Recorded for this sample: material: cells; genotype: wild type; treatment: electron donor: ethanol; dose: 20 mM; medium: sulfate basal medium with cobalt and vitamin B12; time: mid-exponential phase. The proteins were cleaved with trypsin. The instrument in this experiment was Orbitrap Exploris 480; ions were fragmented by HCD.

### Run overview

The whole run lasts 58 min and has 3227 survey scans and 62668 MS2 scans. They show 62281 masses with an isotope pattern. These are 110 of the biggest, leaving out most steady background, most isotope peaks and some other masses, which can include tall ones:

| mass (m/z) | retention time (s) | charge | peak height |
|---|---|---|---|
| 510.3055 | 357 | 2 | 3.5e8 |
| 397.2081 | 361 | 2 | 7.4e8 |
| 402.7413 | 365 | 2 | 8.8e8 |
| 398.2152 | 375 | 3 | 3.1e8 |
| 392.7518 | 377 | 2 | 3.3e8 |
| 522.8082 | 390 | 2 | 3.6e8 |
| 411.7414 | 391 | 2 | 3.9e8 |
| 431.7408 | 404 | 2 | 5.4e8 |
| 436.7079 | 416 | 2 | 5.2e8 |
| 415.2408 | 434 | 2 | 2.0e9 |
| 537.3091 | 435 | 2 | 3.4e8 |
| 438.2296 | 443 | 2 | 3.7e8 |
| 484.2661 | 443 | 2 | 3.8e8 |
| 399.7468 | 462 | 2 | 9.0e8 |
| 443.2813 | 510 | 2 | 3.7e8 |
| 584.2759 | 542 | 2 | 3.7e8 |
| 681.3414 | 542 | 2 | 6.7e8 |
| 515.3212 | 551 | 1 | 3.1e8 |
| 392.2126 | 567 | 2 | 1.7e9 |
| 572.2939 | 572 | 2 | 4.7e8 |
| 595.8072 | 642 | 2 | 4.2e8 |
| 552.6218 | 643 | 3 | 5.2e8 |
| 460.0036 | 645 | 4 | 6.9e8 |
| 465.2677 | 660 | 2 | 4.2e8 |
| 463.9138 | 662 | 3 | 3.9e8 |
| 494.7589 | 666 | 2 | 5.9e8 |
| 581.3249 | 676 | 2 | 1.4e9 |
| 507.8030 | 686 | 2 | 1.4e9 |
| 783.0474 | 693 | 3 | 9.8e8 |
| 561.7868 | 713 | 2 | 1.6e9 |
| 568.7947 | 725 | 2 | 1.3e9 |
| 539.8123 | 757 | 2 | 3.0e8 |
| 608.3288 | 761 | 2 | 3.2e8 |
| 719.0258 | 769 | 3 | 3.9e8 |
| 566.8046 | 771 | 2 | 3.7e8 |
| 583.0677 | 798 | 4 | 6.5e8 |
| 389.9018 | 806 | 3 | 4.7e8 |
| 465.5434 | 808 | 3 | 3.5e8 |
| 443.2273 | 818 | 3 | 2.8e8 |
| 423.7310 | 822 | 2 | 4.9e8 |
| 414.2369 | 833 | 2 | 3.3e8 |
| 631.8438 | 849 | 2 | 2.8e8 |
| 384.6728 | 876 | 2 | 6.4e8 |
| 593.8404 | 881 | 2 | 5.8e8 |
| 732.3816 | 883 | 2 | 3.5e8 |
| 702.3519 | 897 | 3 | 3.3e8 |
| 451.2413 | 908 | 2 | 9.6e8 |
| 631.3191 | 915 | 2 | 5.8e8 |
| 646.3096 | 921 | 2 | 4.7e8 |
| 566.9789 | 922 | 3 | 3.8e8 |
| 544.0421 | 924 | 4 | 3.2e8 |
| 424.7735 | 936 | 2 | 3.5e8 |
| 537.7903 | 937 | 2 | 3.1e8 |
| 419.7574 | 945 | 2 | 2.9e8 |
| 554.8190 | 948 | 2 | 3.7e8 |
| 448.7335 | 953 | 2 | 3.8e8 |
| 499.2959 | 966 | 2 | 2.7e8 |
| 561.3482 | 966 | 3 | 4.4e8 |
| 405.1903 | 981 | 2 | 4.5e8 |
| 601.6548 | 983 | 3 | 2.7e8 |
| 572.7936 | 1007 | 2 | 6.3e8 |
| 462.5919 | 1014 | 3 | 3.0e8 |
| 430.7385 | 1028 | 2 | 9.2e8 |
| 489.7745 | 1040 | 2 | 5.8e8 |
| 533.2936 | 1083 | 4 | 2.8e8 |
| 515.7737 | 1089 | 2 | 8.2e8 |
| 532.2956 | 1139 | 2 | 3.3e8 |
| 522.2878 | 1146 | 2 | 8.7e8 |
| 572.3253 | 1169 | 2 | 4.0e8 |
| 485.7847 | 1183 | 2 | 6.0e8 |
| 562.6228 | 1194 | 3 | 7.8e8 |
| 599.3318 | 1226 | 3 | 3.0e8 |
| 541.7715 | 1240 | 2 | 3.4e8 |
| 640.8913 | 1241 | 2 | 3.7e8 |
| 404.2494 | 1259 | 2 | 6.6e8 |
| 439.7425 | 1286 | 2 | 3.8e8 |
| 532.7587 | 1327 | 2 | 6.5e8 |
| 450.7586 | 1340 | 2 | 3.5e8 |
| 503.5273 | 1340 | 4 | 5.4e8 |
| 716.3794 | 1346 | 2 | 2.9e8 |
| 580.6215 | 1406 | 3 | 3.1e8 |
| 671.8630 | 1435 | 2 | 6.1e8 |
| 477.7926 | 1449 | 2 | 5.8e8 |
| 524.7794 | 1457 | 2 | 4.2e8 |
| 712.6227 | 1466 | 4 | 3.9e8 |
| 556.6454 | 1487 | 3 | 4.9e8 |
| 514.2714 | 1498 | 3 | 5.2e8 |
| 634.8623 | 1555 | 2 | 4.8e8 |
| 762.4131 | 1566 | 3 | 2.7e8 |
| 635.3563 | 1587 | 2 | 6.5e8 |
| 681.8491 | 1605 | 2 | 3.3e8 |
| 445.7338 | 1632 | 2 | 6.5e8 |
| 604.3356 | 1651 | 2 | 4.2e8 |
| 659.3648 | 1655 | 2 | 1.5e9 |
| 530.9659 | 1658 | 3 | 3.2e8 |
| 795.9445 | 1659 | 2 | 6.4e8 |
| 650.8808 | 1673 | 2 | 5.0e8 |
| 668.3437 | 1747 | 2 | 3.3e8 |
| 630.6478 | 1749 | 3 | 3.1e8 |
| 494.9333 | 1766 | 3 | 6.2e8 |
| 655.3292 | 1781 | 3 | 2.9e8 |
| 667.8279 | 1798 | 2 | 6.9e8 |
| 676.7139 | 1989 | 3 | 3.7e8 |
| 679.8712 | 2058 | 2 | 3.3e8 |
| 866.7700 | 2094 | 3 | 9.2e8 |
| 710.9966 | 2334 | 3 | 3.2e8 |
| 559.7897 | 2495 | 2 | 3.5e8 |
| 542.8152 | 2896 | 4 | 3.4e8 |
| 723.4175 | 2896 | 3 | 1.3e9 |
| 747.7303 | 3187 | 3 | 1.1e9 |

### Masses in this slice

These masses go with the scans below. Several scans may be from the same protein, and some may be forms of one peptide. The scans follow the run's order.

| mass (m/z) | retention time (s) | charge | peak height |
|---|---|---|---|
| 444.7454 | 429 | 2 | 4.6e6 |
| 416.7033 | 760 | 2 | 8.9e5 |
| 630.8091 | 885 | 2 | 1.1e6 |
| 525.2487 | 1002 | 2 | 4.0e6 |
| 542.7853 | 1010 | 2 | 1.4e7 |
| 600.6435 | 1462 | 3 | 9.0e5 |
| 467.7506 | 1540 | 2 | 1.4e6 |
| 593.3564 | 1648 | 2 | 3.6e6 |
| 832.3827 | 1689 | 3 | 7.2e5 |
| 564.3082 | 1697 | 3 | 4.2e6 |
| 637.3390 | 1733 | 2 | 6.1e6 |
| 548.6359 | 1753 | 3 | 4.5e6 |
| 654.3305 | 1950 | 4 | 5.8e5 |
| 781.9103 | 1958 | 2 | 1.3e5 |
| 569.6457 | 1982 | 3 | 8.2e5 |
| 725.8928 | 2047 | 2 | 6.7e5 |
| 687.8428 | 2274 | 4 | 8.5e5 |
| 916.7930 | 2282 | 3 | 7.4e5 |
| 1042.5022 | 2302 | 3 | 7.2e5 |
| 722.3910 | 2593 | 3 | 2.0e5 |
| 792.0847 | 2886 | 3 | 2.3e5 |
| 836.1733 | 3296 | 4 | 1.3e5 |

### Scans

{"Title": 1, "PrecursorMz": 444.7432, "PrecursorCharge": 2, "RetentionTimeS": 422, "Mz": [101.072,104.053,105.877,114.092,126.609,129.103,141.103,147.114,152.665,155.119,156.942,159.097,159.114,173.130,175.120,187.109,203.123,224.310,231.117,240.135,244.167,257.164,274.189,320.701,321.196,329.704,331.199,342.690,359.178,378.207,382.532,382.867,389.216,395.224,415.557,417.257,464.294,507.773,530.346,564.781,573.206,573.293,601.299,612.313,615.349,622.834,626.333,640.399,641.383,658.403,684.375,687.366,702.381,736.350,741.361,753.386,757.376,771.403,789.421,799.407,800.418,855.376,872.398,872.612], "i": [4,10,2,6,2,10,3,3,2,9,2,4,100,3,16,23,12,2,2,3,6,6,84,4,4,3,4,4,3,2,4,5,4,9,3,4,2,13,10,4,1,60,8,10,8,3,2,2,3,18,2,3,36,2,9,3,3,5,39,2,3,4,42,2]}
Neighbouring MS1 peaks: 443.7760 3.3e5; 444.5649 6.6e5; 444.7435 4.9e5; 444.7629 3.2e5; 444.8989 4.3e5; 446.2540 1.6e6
Fragment ions: 147.114: y1 +K | 244.167: y2 +P | 331.199: y3 +S | 615.349: y6 +GLN | 702.381: y7 +S | 789.421: y8 +S | 187.109: b2 +VS | 129.103: y1-H2O | 684.375: y7-H2O | 342.690: y7-H2O 2+ | 771.403: y8-H2O | 159.114: a2
Candidates, best first:
1. VSSGLNSPK	leaning
Source protein: DUF459 domain-containing protein (C3Y92_12280, A0A4P6HMK9, Solidesulfovibrio carbinolicus), if the peptide is right

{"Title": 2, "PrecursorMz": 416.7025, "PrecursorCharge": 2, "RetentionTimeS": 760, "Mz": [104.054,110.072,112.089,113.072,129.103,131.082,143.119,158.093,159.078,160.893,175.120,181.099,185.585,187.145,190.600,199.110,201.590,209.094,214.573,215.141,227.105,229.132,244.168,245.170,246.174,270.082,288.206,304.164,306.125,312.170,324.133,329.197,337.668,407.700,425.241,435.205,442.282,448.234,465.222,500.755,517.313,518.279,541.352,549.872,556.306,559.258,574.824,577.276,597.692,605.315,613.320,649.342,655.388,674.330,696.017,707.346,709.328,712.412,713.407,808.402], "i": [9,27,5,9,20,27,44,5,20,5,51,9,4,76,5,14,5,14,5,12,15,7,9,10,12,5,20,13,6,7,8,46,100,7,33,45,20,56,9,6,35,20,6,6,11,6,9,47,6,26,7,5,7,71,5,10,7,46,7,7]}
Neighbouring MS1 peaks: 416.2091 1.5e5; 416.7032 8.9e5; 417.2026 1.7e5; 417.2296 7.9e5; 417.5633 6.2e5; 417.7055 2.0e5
Fragment ions: 175.120: y1 +R | 448.234: y3 +WS | 577.276: y4 +E | 674.330: y5 +P | 337.668: y5 2+ | 159.078: b2 +GT | 158.093: y1-NH3 | 131.082: a2 | 407.700: prec-H2O 2+ | 112.089: immonium R-NH3
Candidates, best first:
1. GTPEWSR	leaning
Source protein: DUF459 domain-containing protein (C3Y92_12280, A0A4P6HMK9, Solidesulfovibrio carbinolicus), if the peptide is right

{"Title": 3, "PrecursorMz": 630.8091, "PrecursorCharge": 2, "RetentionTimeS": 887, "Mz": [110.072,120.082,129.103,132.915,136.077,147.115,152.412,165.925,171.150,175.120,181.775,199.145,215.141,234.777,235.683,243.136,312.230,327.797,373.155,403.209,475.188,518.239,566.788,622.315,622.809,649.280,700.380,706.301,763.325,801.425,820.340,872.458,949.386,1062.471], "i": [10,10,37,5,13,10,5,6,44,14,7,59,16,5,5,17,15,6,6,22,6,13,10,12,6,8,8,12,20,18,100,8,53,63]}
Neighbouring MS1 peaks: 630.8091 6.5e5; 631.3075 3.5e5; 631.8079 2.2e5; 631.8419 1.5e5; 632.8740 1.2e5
Fragment ions: 175.120: y1 +R | 403.209: y4 +GNG | 518.239: y5 +D | 649.280: y6 +M | 706.301: y7 +G | 763.325: y8 +G | 820.340: y9 +G | 949.386: y10 +E | 475.188: y10 2+ | 1062.471: y11 +L | 199.145: b2 +VV | 312.230: b3 +L | 373.155: y8-H2O 2+ | 171.150: a2 | 215.141: internal-LE-CO | 243.136: internal-LE
Candidates, best first:
1. VVLEGGGMDGNGR	confident
Source protein: Agmatine deiminase (C3Y92_00430, A0A4P6HFS0, Solidesulfovibrio carbinolicus)

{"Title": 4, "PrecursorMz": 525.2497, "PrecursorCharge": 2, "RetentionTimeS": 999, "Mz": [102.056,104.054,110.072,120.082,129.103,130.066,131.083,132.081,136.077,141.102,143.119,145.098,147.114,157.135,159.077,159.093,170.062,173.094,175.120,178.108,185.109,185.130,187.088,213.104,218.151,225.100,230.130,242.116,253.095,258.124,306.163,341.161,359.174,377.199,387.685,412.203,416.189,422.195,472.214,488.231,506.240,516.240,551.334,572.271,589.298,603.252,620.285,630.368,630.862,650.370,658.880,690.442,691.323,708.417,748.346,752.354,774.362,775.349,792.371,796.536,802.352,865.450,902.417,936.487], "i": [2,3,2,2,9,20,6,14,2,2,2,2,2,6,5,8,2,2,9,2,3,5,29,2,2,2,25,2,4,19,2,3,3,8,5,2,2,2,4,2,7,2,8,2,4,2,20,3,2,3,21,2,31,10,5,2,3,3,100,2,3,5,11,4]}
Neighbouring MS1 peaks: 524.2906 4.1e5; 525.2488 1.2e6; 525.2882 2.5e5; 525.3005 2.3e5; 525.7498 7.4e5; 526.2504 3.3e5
Fragment ions: 175.120: y1 +R | 306.163: y2 +M | 377.199: y3 +A | 506.240: y4 +E | 620.285: y5 +N | 691.323: y6 +A | 792.371: y7 +T | 258.124: b2 +AW | 359.174: b3 +T | 488.231: y4-H2O | 603.252: y5-NH3 | 774.362: y7-H2O | 775.349: y7-NH3 | 387.685: y7-H2O 2+ | 341.161: b3-H2O | 412.203: b4-H2O | 230.130: a2 | 516.240: prec-H2O 2+ | 145.098: internal-TA-CO | 173.094: internal-TA | 102.056: immonium E | 104.054: immonium M | 159.093: immonium W
Candidates, best first:
1. AWTANEAMR	confident
Source protein: DUF459 domain-containing protein (C3Y92_12280, A0A4P6HMK9, Solidesulfovibrio carbinolicus)

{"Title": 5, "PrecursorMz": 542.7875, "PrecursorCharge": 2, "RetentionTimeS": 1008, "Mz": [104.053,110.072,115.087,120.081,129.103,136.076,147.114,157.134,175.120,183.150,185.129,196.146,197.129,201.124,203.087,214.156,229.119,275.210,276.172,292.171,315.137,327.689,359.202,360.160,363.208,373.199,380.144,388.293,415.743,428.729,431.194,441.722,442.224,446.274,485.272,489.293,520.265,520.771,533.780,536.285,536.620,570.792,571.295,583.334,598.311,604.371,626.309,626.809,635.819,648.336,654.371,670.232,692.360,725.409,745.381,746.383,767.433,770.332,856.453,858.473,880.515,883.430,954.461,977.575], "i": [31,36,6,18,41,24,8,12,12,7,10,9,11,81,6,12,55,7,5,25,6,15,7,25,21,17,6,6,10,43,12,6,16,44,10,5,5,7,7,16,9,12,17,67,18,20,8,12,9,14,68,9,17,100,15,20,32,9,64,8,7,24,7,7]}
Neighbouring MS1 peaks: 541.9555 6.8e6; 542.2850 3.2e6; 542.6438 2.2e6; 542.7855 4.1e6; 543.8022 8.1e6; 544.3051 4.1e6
Fragment ions: 175.120: y1 +R | 276.172: y2 +T | 446.274: y4 +GL | 583.334: y5 +H | 292.171: y5 2+ | 654.371: y6 +A | 327.689: y6 2+ | 725.409: y7 +A | 363.208: y7 2+ | 856.453: y8 +M | 428.729: y8 2+ | 485.272: y9 2+ +L | 229.119: b2 +DL | 360.160: b3 +M | 431.194: b4 +A | 201.124: a2 | 533.780: prec-H2O 2+ | 203.087: internal-MA | 104.053: immonium M | 110.072: immonium H
Candidates, best first:
1. DLMAAHGLTR	confident
Source protein: Beta-ketoacyl-[acyl-carrier-protein] synthase III (fabH, A0A4P6HM95, Solidesulfovibrio carbinolicus)

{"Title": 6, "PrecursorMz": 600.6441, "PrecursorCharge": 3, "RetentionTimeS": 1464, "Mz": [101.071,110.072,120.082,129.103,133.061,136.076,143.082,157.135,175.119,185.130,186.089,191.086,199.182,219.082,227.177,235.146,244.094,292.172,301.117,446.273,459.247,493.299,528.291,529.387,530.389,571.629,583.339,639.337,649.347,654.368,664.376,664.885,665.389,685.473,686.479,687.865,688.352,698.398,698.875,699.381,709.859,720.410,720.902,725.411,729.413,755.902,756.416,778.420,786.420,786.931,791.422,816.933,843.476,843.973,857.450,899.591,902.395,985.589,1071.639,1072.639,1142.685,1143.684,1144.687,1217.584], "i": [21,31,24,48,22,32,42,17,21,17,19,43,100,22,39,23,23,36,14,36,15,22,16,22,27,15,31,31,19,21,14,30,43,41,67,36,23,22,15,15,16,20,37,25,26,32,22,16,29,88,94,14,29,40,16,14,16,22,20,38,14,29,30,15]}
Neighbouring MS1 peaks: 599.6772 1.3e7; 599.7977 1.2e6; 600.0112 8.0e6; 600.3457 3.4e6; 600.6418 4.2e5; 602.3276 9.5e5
Against scan 5, the neutral mass is about 715.35 Da heavier. Shared peaks include scan 5's y1, y4, y5, y5 2+, y6 and y7.
Fragment ions: 175.119: y1 +R | 446.273: y4 +GLT | 583.339: y5 +H | 292.172: y5 2+ | 654.368: y6 +A | 725.411: y7 +A | 649.347: y12 2+ | 698.875: y13 2+ +V | 755.902: y14 2+ +N | 791.422: y15 2+ +A | 571.629: y16 3+ +M | 219.082: b2 +SM | 1217.584: b12 | 191.086: a2 | 110.072: immonium H | 699.381: y13 2+ M+1
Candidates, best first:
1. SMANVGRDLMAAHGLTR	confident
Source protein: Beta-ketoacyl-[acyl-carrier-protein] synthase III (fabH, A0A4P6HM95, Solidesulfovibrio carbinolicus)

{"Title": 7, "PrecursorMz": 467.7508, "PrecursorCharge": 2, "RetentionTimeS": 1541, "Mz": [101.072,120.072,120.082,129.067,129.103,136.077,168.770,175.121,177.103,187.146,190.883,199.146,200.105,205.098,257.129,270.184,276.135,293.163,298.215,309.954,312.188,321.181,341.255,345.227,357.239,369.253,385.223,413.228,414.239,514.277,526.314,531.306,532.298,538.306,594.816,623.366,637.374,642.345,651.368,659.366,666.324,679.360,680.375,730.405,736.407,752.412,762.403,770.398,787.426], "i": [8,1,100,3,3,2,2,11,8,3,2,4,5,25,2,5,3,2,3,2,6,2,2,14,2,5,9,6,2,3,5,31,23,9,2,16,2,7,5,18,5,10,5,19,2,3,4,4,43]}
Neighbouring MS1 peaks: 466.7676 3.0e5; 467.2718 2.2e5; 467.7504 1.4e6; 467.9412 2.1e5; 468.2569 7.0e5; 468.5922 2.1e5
Fragment ions: 175.121: y1 +R | 345.227: y3 +GI | 531.306: y4 +W | 659.366: y5 +Q | 730.405: y6 +A | 787.426: y7 +G | 205.098: b2 +FG | 276.135: b3 +A | 514.277: y4-NH3 | 642.345: y5-NH3 | 770.398: y7-NH3 | 177.103: a2 | 129.067: internal-GA | 200.105: internal-AQ | 101.072: immonium Q | 120.082: immonium F
Candidates, best first:
1. FGAQWGIR	confident
Source protein: Short-chain dehydrogenase (C3Y92_20360, A0A4P6HQN3, Solidesulfovibrio carbinolicus)
Looks chimeric with: RLDFFTPLHTR [z=3] - 385.223: b3 | 413.228: y3 | 526.314: y4 | 623.366: y5 | 679.360: b5

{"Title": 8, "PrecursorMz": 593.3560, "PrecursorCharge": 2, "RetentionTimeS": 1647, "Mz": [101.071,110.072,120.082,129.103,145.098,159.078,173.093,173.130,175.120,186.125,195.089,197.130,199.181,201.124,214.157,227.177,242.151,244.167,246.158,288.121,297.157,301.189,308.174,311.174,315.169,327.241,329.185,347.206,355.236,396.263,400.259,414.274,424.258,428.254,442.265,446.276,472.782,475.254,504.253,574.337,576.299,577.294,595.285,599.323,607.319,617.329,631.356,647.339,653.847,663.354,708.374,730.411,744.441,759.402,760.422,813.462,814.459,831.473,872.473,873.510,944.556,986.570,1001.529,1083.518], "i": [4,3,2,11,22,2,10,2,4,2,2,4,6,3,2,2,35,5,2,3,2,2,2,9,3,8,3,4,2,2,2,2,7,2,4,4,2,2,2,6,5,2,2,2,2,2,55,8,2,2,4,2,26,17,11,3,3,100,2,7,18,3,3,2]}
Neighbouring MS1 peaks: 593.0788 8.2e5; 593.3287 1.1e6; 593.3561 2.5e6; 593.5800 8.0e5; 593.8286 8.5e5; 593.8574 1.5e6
Fragment ions: 175.120: y1 +R | 246.158: y2 +A | 347.206: y3 +T | 446.276: y4 +V | 574.337: y5 +Q | 631.356: y6 +G | 744.441: y7 +L | 831.473: y8 +S | 944.556: y9 +I | 472.782: y9 2+ | 242.151: b3 +AGL | 355.236: b4 +I | 442.265: b5 +S | 813.462: y8-H2O | 424.258: b5-H2O | 101.071: a2 | 214.157: a3 | 327.241: a4 | 414.274: a5 | 173.130: internal-IS-CO | 199.181: internal-LI-CO | 201.124: internal-IS | 227.177: internal-LI | 311.174: internal-QVT-H2O | 329.185: internal-QVT
Candidates, best first:
1. AGLISLGQVTAR	confident
Source protein: Short-chain dehydrogenase (C3Y92_20360, A0A4P6HQN3, Solidesulfovibrio carbinolicus)
Looks chimeric with: TATGEIGHLPYDKLIIATGSSPK [z=4] - 173.093: b2 | 244.167: y2 | 475.254: y5 | 576.299: y6 | 647.339: y7 | 760.422: y8 | 873.510: y9

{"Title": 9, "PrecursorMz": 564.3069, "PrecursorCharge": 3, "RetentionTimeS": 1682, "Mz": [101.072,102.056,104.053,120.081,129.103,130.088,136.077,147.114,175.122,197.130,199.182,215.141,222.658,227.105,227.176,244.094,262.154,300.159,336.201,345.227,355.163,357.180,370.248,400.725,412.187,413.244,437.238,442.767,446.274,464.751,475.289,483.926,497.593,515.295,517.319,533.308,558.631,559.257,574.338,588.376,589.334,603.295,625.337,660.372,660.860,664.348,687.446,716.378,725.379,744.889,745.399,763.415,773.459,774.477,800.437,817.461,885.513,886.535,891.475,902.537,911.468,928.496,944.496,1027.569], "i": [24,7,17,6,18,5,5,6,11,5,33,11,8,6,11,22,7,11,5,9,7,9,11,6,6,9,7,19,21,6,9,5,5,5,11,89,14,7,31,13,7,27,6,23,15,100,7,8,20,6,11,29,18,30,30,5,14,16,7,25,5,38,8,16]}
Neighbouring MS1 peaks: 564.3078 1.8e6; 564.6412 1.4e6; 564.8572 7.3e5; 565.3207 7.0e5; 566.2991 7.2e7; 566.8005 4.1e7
Fragment ions: 175.122: y1 +R | 345.227: y3 +VA | 446.274: y4 +T | 533.308: y5 +S | 664.348: y6 +M | 763.415: y7 +V | 891.475: y8 +Q | 725.379: y13 2+ | 370.248: b3 +KLQ | 517.319: b4 +F | 574.338: b5 +G | 336.201: b6 2+ +P | 800.437: b7 +E | 400.725: b7 2+ | 928.496: b8 +Q | 464.751: b8 2+ | 1027.569: b9 +V | 515.295: y5-H2O | 745.399: y7-H2O | 437.238: y8-H2O 2+ | 911.468: b8-NH3 | 558.631: prec-NH3 3+ | 227.105: internal-PE | 355.163: internal-PEQ | 357.180: internal-EQV | 412.187: internal-GPEQ | 101.072: immonium Q | 102.056: immonium E | 104.053: immonium M | 120.081: immonium F
Candidates, best first:
1. KLQFGPEQVMSTVAR	confident
Source protein: Beta-ketoacyl-[acyl-carrier-protein] synthase III (fabH, A0A4P6HM95, Solidesulfovibrio carbinolicus)
Looks chimeric with: IADLIPAMER [z=2] - 300.159: b3 | 413.244: b4 | 603.295: y5 | 716.378: y6 | 944.496: y8

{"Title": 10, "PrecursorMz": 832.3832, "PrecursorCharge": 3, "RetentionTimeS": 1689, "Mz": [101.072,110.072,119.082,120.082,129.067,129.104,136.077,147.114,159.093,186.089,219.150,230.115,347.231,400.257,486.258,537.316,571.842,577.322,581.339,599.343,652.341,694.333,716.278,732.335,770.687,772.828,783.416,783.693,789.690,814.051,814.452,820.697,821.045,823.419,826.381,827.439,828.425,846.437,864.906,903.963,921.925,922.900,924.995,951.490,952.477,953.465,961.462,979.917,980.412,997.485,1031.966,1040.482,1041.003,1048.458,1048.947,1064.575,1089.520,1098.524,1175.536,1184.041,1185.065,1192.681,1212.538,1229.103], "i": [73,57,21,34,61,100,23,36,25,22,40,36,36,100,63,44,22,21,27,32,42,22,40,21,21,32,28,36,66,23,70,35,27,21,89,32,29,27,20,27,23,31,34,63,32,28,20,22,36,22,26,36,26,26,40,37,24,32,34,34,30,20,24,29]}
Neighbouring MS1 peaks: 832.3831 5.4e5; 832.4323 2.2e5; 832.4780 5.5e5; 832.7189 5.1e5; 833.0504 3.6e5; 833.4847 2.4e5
Fragment ions: none
Candidates, best first: unassigned

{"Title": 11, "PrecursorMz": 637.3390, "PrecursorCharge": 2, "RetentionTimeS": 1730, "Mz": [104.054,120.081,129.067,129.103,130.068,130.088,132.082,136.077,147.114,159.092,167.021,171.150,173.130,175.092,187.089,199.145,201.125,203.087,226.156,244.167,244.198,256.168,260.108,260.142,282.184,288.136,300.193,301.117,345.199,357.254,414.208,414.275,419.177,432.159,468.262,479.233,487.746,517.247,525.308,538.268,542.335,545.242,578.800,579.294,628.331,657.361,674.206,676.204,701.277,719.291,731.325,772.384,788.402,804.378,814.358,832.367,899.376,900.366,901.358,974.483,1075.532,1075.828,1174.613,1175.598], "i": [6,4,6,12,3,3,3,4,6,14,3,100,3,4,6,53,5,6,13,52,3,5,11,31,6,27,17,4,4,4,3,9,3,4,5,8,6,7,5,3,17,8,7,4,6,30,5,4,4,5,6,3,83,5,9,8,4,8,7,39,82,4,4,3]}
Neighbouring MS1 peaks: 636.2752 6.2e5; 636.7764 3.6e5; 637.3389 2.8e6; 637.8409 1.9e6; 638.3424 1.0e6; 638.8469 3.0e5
Fragment ions: 147.114: y1 +K | 244.167: y2 +P | 357.254: y3 +L | 414.275: y4 +G | 542.335: y5 +Q | 657.361: y6 +D | 788.402: y7 +M | 974.483: y8 +W | 487.746: y8 2+ | 1075.532: y9 +T | 538.268: y9 2+ | 1174.613: y10 +V | 199.145: b2 +VV | 300.193: b3 +T | 129.103: y1-H2O | 130.088: y1-NH3 | 226.156: y2-H2O | 525.308: y5-NH3 | 479.233: y8-NH3 2+ | 578.800: y10-H2O 2+ | 579.294: y10-NH3 2+ | 282.184: b3-H2O | 468.262: b4-H2O | 171.150: a2 | 628.331: prec-H2O 2+ | 173.130: internal-VT-CO | 201.125: internal-VT | 260.142: internal-TW-CO | 288.136: internal-TW | 301.117: internal-DQG | 419.177: internal-TWM | 432.159: internal-MDQG | 104.054: immonium M | 159.092: immonium W
Candidates, best first:
1. VVTWMDQGLPK	confident
Source protein: ABC transporter (C3Y92_00105, A0A4P6HWS4, Solidesulfovibrio carbinolicus)

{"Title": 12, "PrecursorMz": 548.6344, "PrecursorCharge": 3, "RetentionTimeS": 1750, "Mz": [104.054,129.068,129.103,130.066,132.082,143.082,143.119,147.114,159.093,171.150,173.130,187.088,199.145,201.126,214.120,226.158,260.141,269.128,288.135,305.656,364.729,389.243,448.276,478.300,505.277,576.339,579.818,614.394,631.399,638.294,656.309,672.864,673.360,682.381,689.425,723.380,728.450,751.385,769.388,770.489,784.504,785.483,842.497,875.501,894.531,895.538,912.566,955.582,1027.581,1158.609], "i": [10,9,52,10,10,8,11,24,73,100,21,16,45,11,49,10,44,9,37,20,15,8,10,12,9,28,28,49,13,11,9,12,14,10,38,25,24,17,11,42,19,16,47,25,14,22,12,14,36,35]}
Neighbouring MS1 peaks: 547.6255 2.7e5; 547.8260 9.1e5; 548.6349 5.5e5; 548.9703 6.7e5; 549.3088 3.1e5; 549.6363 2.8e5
Against scan 11, this peptide measures about 370.22 Da heavier. Shared peaks include that scan's b2 and y1. Moved by the same mass: that scan's y2 to 614.394 (y5 here), y4 to 784.504 (y7 here), y5 to 912.566 (y8 here), y6 to 1027.581 (y9 here), y7 to 1158.609 (y10 here).
Fragment ions: 147.114: y1 +K | 389.243: y3 +LE | 614.394: y5 +PK | 784.504: y7 +GL | 912.566: y8 +Q | 1027.581: y9 +D | 1158.609: y10 +M | 579.818: y10 2+ | 672.864: y11 2+ +W | 723.380: y12 2+ +T | 199.145: b2 +VV | 129.103: y1-H2O | 130.066: y2-NH3 2+ | 894.531: y8-H2O | 895.538: y8-NH3 | 448.276: y8-NH3 2+ | 505.277: y9-H2O 2+ | 171.150: a2 | 173.130: internal-VT-CO | 201.126: internal-VT | 226.158: internal-PK | 260.141: internal-TW-CO | 288.135: internal-TW | 104.054: immonium M | 159.093: immonium W | 673.360: y11 2+ M+1
Candidates, best first:
1. VVTWMDQGLPKLEK	confident
Source protein: ABC transporter (C3Y92_00105, A0A4P6HWS4, Solidesulfovibrio carbinolicus)

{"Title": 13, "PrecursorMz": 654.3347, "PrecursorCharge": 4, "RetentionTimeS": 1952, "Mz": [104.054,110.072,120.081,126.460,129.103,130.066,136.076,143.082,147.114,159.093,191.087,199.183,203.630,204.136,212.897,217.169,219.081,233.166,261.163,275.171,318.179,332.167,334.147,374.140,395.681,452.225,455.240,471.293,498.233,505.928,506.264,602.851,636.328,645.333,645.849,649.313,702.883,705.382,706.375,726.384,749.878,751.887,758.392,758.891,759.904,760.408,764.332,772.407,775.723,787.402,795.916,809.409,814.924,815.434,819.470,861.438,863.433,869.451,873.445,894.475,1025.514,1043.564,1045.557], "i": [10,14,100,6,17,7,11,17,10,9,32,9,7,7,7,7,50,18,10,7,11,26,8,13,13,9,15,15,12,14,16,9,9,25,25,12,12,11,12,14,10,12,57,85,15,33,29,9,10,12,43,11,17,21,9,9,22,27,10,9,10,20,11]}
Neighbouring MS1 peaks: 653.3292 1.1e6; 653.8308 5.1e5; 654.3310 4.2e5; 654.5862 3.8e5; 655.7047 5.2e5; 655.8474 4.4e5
Fragment ions: 147.114: y1 +K | 204.136: y2 +G | 275.171: y3 +A | 471.293: y5 +PV | 702.883: y14 2+ | 760.408: y15 2+ +D | 795.916: y16 2+ +A | 869.451: y17 2+ +F | 261.163: b2 +FI | 649.313: b5 +DSW | 764.332: b6 +D | 129.103: y1-H2O | 751.887: y15-NH3 2+ | 787.402: y16-NH3 2+ | 233.166: a2 | 120.081: immonium F | 159.093: immonium W
Candidates, best first:
1. FIDSWDLFADNSGNFSAKKPVAGK	fairly confident
Source protein: DUF459 domain-containing protein (C3Y92_12280, A0A4P6HMK9, Solidesulfovibrio carbinolicus)
Looks chimeric with: SMILPEM(ox)VGLTFAVHNGK [z=3] - 219.081: b2 | 318.179: y3 | 332.167: b3 | 455.240: y4 | 1043.564: y10

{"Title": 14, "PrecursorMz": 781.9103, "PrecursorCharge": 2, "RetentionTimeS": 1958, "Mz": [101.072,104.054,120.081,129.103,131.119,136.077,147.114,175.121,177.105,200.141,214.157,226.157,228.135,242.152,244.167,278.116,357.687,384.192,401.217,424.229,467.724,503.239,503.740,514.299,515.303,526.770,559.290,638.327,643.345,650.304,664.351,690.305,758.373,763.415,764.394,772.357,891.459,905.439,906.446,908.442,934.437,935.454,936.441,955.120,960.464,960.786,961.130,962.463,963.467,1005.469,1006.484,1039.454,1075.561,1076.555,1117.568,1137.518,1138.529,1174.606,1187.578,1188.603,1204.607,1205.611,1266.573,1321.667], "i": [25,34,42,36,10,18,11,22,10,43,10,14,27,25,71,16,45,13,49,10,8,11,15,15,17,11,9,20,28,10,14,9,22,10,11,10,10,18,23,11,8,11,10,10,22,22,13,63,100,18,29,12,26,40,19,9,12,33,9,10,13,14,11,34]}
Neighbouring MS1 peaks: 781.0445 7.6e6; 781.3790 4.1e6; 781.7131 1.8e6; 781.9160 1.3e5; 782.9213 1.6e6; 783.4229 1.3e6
Against scan 9, this peptide measures about 128.09 Da lighter. Recurring here: scan 9's y1, y6 and y7. Moved by the same mass: that scan's b3 to 242.152 (b2 here).
Fragment ions: 175.121: y1 +R | 664.351: y6 | 763.415: y7 +V | 1117.568: y10 +PEQ | 559.290: y10 2+ | 1174.606: y11 +G | 1321.667: y12 +F | 242.152: b2 +LQ | 515.303: y5-H2O | 214.157: a2 | 101.072: immonium Q | 104.054: immonium M | 120.081: immonium F
Candidates, best first:
1. LQFGPEQVMSTVAR	confident
Source protein: Beta-ketoacyl-[acyl-carrier-protein] synthase III (fabH, A0A4P6HM95, Solidesulfovibrio carbinolicus)
Looks chimeric with: NLEKDGYNAMQIGFDEIPER [z=3] - 228.135: b2 | 401.217: y3 | 514.299: y4 | 643.345: y5 | 758.373: y6 | 905.439: y7 | 934.437: b8 | 962.463: y8 | 1005.469: b9

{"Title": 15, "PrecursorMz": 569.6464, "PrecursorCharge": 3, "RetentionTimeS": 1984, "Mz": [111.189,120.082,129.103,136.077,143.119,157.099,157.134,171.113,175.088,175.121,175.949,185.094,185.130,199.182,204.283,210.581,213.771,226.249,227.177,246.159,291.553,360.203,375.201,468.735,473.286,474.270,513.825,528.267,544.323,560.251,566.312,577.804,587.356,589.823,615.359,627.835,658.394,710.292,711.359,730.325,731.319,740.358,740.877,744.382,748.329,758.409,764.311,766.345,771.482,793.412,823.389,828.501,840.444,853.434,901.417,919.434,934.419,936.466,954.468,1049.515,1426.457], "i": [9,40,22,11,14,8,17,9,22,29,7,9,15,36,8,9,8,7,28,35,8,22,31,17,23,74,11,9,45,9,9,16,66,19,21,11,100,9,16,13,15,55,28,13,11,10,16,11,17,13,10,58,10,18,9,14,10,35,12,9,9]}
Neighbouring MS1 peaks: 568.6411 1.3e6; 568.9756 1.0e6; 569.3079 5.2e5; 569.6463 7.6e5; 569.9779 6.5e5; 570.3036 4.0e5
Fragment ions: 175.121: y1 +R | 246.159: y2 +A | 375.201: y3 +E | 474.270: y4 +V | 587.356: y5 +L | 658.394: y6 +A | 771.482: y7 +I | 828.501: y8 +G | 766.345: b8 | 560.251: b6-H2O | 748.329: b8-H2O | 919.434: b10-NH3 | 120.082: immonium F
Candidates, best first:
1. FGNTSASTIGIALVEAR	confident
Source protein: Beta-ketoacyl-[acyl-carrier-protein] synthase III (fabH, A0A4P6HM95, Solidesulfovibrio carbinolicus)

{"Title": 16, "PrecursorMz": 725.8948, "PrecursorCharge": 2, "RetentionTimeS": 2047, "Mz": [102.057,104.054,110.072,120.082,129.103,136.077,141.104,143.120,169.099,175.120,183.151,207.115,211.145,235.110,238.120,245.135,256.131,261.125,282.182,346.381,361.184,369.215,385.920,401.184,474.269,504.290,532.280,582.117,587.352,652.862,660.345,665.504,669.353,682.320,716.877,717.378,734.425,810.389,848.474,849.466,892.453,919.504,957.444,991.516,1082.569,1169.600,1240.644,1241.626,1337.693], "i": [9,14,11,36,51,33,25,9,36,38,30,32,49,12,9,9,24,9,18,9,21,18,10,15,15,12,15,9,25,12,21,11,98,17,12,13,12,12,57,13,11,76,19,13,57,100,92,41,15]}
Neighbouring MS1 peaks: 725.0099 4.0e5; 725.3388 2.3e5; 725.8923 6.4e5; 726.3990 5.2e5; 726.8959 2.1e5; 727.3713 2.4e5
Fragment ions: 175.120: y1 +R | 361.184: y3 +AD | 474.269: y4 +I | 587.352: y5 +L | 734.425: y6 +F | 848.474: y7 +N | 919.504: y8 +A | 1082.569: y9 +Y | 1169.600: y10 +S | 1240.644: y11 +A | 1337.693: y12 +P | 669.353: y12 2+ | 211.145: b2 +LP | 282.182: b3 +A | 369.215: b4 +S | 532.280: b5 +Y | 660.345: y12-H2O 2+ | 183.151: a2 | 717.378: prec-NH3 2+ | 141.104: internal-PA-CO | 169.099: internal-PA | 207.115: internal-YA-CO | 235.110: internal-YA | 238.120: internal-PAS-H2O | 256.131: internal-PAS | 120.082: immonium F | 136.077: immonium Y
Candidates, best first:
1. LPASYANFLIADR	confident
Source protein: Agmatine deiminase (C3Y92_00430, A0A4P6HFS0, Solidesulfovibrio carbinolicus)

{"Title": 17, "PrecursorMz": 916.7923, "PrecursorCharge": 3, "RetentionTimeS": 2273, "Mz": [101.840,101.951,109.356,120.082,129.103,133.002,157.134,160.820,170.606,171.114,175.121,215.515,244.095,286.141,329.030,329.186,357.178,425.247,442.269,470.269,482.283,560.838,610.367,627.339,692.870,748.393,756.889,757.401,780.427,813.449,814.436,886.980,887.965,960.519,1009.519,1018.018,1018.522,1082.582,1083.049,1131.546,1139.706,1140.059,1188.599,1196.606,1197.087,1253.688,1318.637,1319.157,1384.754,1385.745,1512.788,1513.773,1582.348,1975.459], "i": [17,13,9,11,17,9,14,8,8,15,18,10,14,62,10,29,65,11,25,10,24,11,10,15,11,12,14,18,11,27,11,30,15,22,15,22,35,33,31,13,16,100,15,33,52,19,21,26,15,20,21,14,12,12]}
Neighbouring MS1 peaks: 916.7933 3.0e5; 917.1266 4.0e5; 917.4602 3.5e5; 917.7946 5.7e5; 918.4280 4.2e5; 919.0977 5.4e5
Fragment ions: 175.121: y1 +R | 482.283: y4 +HAV | 610.367: y5 +K | 1253.688: y11 | 627.339: y11 2+ | 1384.754: y12 +M | 692.870: y12 2+ | 1512.788: y13 +Q | 756.889: y13 2+ | 813.449: y14 2+ +L | 886.980: y15 2+ +F | 960.519: y16 2+ +F | 1018.018: y17 2+ +D | 1140.059: y19 2+ +DE | 1196.606: y20 2+ +I | 171.114: b2 +LG | 286.141: b3 +D | 357.178: b4 +A | 470.269: b5 +I | 748.393: y13-NH3 2+ | 1009.519: y17-NH3 2+ | 1131.546: y19-NH3 2+ | 329.186: a4 | 442.269: a5 | 244.095: internal-GDA | 120.082: immonium F | 1018.522: y17 2+ M+1
Candidates, best first:
1. LGDAIDEDFFLQMNGPEVFKHAVR	confident
Source protein: Beta-ketoacyl-[acyl-carrier-protein] synthase III (fabH, A0A4P6HM95, Solidesulfovibrio carbinolicus)

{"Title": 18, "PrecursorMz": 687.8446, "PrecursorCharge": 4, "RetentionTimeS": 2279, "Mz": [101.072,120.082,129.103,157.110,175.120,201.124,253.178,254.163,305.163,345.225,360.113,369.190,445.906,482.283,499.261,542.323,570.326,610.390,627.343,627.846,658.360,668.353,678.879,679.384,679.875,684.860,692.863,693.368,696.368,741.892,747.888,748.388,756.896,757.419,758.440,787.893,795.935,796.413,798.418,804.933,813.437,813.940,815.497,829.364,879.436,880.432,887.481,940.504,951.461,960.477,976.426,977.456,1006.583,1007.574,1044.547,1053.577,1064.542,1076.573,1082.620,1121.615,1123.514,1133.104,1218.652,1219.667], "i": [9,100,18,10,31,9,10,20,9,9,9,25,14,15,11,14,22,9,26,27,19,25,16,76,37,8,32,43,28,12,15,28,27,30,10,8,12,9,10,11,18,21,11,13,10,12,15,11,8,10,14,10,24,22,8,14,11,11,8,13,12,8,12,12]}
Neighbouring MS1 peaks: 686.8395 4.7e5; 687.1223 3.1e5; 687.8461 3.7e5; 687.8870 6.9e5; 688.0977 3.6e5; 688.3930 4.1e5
The same neutral mass as scan 17, at another charge and at about the same time. The peaks in common include that scan's y1, y4, y11 2+, y12 2+, y13 2+ and y14 2+.
Fragment ions: 175.120: y1 +R | 345.225: y3 +AV | 482.283: y4 +H | 610.390: y5 +K | 1082.620: y9 | 570.326: y10 2+ +G | 627.343: y11 2+ +N | 692.863: y12 2+ +M | 756.896: y13 2+ +Q | 813.437: y14 2+ +L | 829.364: b8 | 976.426: b9 +F | 1123.514: b10 +F | 157.110: y1-H2O | 1121.615: y10-H2O | 747.888: y13-H2O 2+ | 748.388: y13-NH3 2+ | 804.933: y14-NH3 2+ | 101.072: immonium Q | 120.082: immonium F | 627.846: y11 2+ M+1 | 693.368: y12 2+ M+1 | 813.940: y14 2+ M+1
Candidates, best first:
1. LGDAIDEDFFLQMNGPEVFKHAVR	confident
Source protein: Beta-ketoacyl-[acyl-carrier-protein] synthase III (fabH, A0A4P6HM95, Solidesulfovibrio carbinolicus)
Looks chimeric with: RPDLVDMIIFR [z=2] - 254.163: b2 | 369.190: b3 | 696.368: b6 | 940.504: b8 | 1006.583: y8 | 1053.577: b9

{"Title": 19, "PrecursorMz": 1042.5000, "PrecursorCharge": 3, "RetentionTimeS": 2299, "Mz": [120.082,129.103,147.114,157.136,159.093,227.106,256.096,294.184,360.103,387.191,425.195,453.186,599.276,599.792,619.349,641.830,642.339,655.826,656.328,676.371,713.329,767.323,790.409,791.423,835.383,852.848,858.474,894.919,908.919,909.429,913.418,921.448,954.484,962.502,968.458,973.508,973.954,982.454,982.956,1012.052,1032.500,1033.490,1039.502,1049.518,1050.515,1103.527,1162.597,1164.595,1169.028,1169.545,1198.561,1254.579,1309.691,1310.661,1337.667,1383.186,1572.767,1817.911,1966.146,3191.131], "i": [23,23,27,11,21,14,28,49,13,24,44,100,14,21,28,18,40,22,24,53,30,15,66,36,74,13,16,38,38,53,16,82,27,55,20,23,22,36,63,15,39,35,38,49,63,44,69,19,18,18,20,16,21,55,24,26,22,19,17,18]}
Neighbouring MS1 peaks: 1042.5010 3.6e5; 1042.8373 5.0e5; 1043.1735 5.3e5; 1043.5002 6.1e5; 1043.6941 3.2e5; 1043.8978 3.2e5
Fragment ions: 147.114: y1 +K | 294.184: y2 +F | 619.349: y5 +PEV | 676.371: y6 +G | 790.409: y7 +N | 921.448: y8 +M | 1049.518: y9 +Q | 1162.597: y10 +L | 1309.691: y11 +F | 453.186: b6 | 954.484: b10 | 599.276: b13 2+ +GDA | 1310.661: b14 +I | 655.826: b14 2+ | 713.329: b15 2+ +D | 835.383: b17 2+ +ED | 908.919: b18 2+ +F | 982.454: b19 2+ +F | 129.103: y1-H2O | 387.191: y7-NH3 2+ | 1032.500: y9-NH3 | 1198.561: y21-NH3 2+ | 973.954: b19-NH3 2+ | 227.106: internal-PE | 360.103: internal-DED | 120.082: immonium F | 656.328: b14 2+ M+1 | 982.956: b19 2+ M+1 | 1050.515: y9 M+1
Candidates, best first:
1. GGGSGHPYKLGDAIDEDFFLQMNGPEVFK	confident
Source protein: Beta-ketoacyl-[acyl-carrier-protein] synthase III (fabH, A0A4P6HM95, Solidesulfovibrio carbinolicus)

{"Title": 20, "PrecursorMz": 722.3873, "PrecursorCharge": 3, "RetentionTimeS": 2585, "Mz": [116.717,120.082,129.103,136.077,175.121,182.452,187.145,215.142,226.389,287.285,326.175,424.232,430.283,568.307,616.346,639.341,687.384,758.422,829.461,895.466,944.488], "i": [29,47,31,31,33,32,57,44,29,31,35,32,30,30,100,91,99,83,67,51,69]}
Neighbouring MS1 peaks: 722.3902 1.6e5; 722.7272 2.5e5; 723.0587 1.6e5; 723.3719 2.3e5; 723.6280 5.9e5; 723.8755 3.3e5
Fragment ions: 175.121: y1 +R | 430.283: y4 +IAA | 616.346: y6 +AD | 687.384: y7 +A | 758.422: y8 +A | 829.461: y9 +A | 944.488: y10 +D | 215.142: b2 +TL | 187.145: a2 | 326.175: internal-PLD | 639.341: internal-PLDVVD
Candidates, best first:
1. TLPLDVVDPASIDAAAADIAAR	fairly confident
Source protein: Short-chain dehydrogenase (C3Y92_20360, A0A4P6HQN3, Solidesulfovibrio carbinolicus)

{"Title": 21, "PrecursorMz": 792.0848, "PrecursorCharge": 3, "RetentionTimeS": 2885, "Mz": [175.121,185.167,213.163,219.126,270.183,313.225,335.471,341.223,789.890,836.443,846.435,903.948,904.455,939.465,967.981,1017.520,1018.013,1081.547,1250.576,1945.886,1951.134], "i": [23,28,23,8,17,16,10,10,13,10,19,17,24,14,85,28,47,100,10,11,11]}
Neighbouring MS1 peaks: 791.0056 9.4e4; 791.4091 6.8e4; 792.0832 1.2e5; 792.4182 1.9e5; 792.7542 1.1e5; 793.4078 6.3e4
Fragment ions: 175.121: y1 +R | 789.890: y12 2+ | 846.435: y13 2+ +L | 903.948: y14 2+ +D | 939.465: y15 2+ +A | 967.981: y16 2+ +G | 1017.520: y17 2+ +V | 1081.547: y19 2+ +GA | 213.163: b2 +VL | 270.183: b3 +G | 341.223: b4 +A | 185.167: a2 | 313.225: a4 | 904.455: y14 2+ M+1 | 1018.013: y17 2+ M+1
Candidates, best first:
1. VLGAVGADLTLVEWFERPMDR	fairly confident
Source protein: Agmatine deiminase (C3Y92_00430, A0A4P6HFS0, Solidesulfovibrio carbinolicus)

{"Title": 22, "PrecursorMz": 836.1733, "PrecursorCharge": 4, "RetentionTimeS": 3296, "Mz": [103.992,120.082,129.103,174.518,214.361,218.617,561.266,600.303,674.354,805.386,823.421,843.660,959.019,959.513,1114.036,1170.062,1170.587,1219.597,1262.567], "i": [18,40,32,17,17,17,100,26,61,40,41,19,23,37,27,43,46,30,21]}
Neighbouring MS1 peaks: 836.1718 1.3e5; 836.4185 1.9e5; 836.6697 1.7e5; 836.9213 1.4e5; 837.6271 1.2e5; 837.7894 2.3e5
Fragment ions: 561.266: y6 | 805.386: y8 +ML | 1170.062: b20 2+ | 1219.597: b21 2+ +V | 129.103: y1-H2O | 120.082: immonium F
Candidates, best first:
1. FYDWEKALGEFLDAEKPDALVVMLGGNDAK	tentative
Source protein: DUF459 domain-containing protein (C3Y92_12280, A0A4P6HMK9, Solidesulfovibrio carbinolicus), if the peptide is right

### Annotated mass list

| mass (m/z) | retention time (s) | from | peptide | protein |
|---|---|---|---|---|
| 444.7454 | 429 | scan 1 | VSSGLNSPK (uncertain) | DUF459 domain-containing protein (A0A4P6HMK9), if the peptide is right |
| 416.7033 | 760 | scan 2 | GTPEWSR (uncertain) | DUF459 domain-containing protein (A0A4P6HMK9), if the peptide is right |
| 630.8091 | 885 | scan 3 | VVLEGGGMDGNGR | Agmatine deiminase (A0A4P6HFS0) |
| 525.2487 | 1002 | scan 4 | AWTANEAMR | DUF459 domain-containing protein (A0A4P6HMK9) |
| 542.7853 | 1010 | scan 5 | DLMAAHGLTR | fabH |
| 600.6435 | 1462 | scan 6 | SMANVGRDLMAAHGLTR | fabH |
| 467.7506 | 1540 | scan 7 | FGAQWGIR | Short-chain dehydrogenase (A0A4P6HQN3) |
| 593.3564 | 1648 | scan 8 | AGLISLGQVTAR | Short-chain dehydrogenase (A0A4P6HQN3) |
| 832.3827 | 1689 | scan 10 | unknown | - |
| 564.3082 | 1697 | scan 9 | KLQFGPEQVMSTVAR | fabH |
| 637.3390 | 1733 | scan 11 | VVTWMDQGLPK | ABC transporter (A0A4P6HWS4) |
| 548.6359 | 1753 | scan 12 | VVTWMDQGLPKLEK | ABC transporter (A0A4P6HWS4) |
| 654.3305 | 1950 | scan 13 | FIDSWDLFADNSGNFSAKKPVAGK | DUF459 domain-containing protein (A0A4P6HMK9) |
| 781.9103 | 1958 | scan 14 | LQFGPEQVMSTVAR | fabH |
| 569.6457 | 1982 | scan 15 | FGNTSASTIGIALVEAR | fabH |
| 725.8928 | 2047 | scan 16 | LPASYANFLIADR | Agmatine deiminase (A0A4P6HFS0) |
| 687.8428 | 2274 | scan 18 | LGDAIDEDFFLQMNGPEVFKHAVR | fabH |
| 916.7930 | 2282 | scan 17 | LGDAIDEDFFLQMNGPEVFKHAVR | fabH |
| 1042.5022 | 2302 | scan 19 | GGGSGHPYKLGDAIDEDFFLQMNGPEVFK | fabH |
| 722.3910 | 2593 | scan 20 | TLPLDVVDPASIDAAAADIAAR | Short-chain dehydrogenase (A0A4P6HQN3) |
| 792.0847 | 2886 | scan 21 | VLGAVGADLTLVEWFERPMDR | Agmatine deiminase (A0A4P6HFS0) |
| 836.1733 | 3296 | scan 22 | FYDWEKALGEFLDAEKPDALVVMLGGNDAK (uncertain) | DUF459 domain-containing protein (A0A4P6HMK9), if the peptide is right |

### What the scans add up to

- Scans 3, 16 and 21: 3 peptides of Agmatine deiminase (C3Y92_00430, A0A4P6HFS0, Solidesulfovibrio carbinolicus). These scans cover residues 67-87, 148-160 and 280-292 of its 345 residues.
- Scans 4 and 13: 2 peptides of DUF459 domain-containing protein (C3Y92_12280, A0A4P6HMK9, Solidesulfovibrio carbinolicus). These scans cover residues 216-224 and 235-258 of its 290 residues. Scans 1, 2 and 22 may belong here too.
- Scans 5, 6, 9, 14, 15, 17, 18 and 19: 7 peptides of Beta-ketoacyl-[acyl-carrier-protein] synthase III (fabH, A0A4P6HM95, Solidesulfovibrio carbinolicus). These scans cover residues 199-248 and 270-301 of its 330 residues.
- Scans 7, 8 and 20: 3 peptides of Short-chain dehydrogenase (C3Y92_20360, A0A4P6HQN3, Solidesulfovibrio carbinolicus). These scans cover residues 60-81 and 161-180 of its 249 residues.
- Scans 11 and 12: 2 peptides of ABC transporter (C3Y92_00105, A0A4P6HWS4, Solidesulfovibrio carbinolicus). These scans cover residues 193-206 of its 211 residues.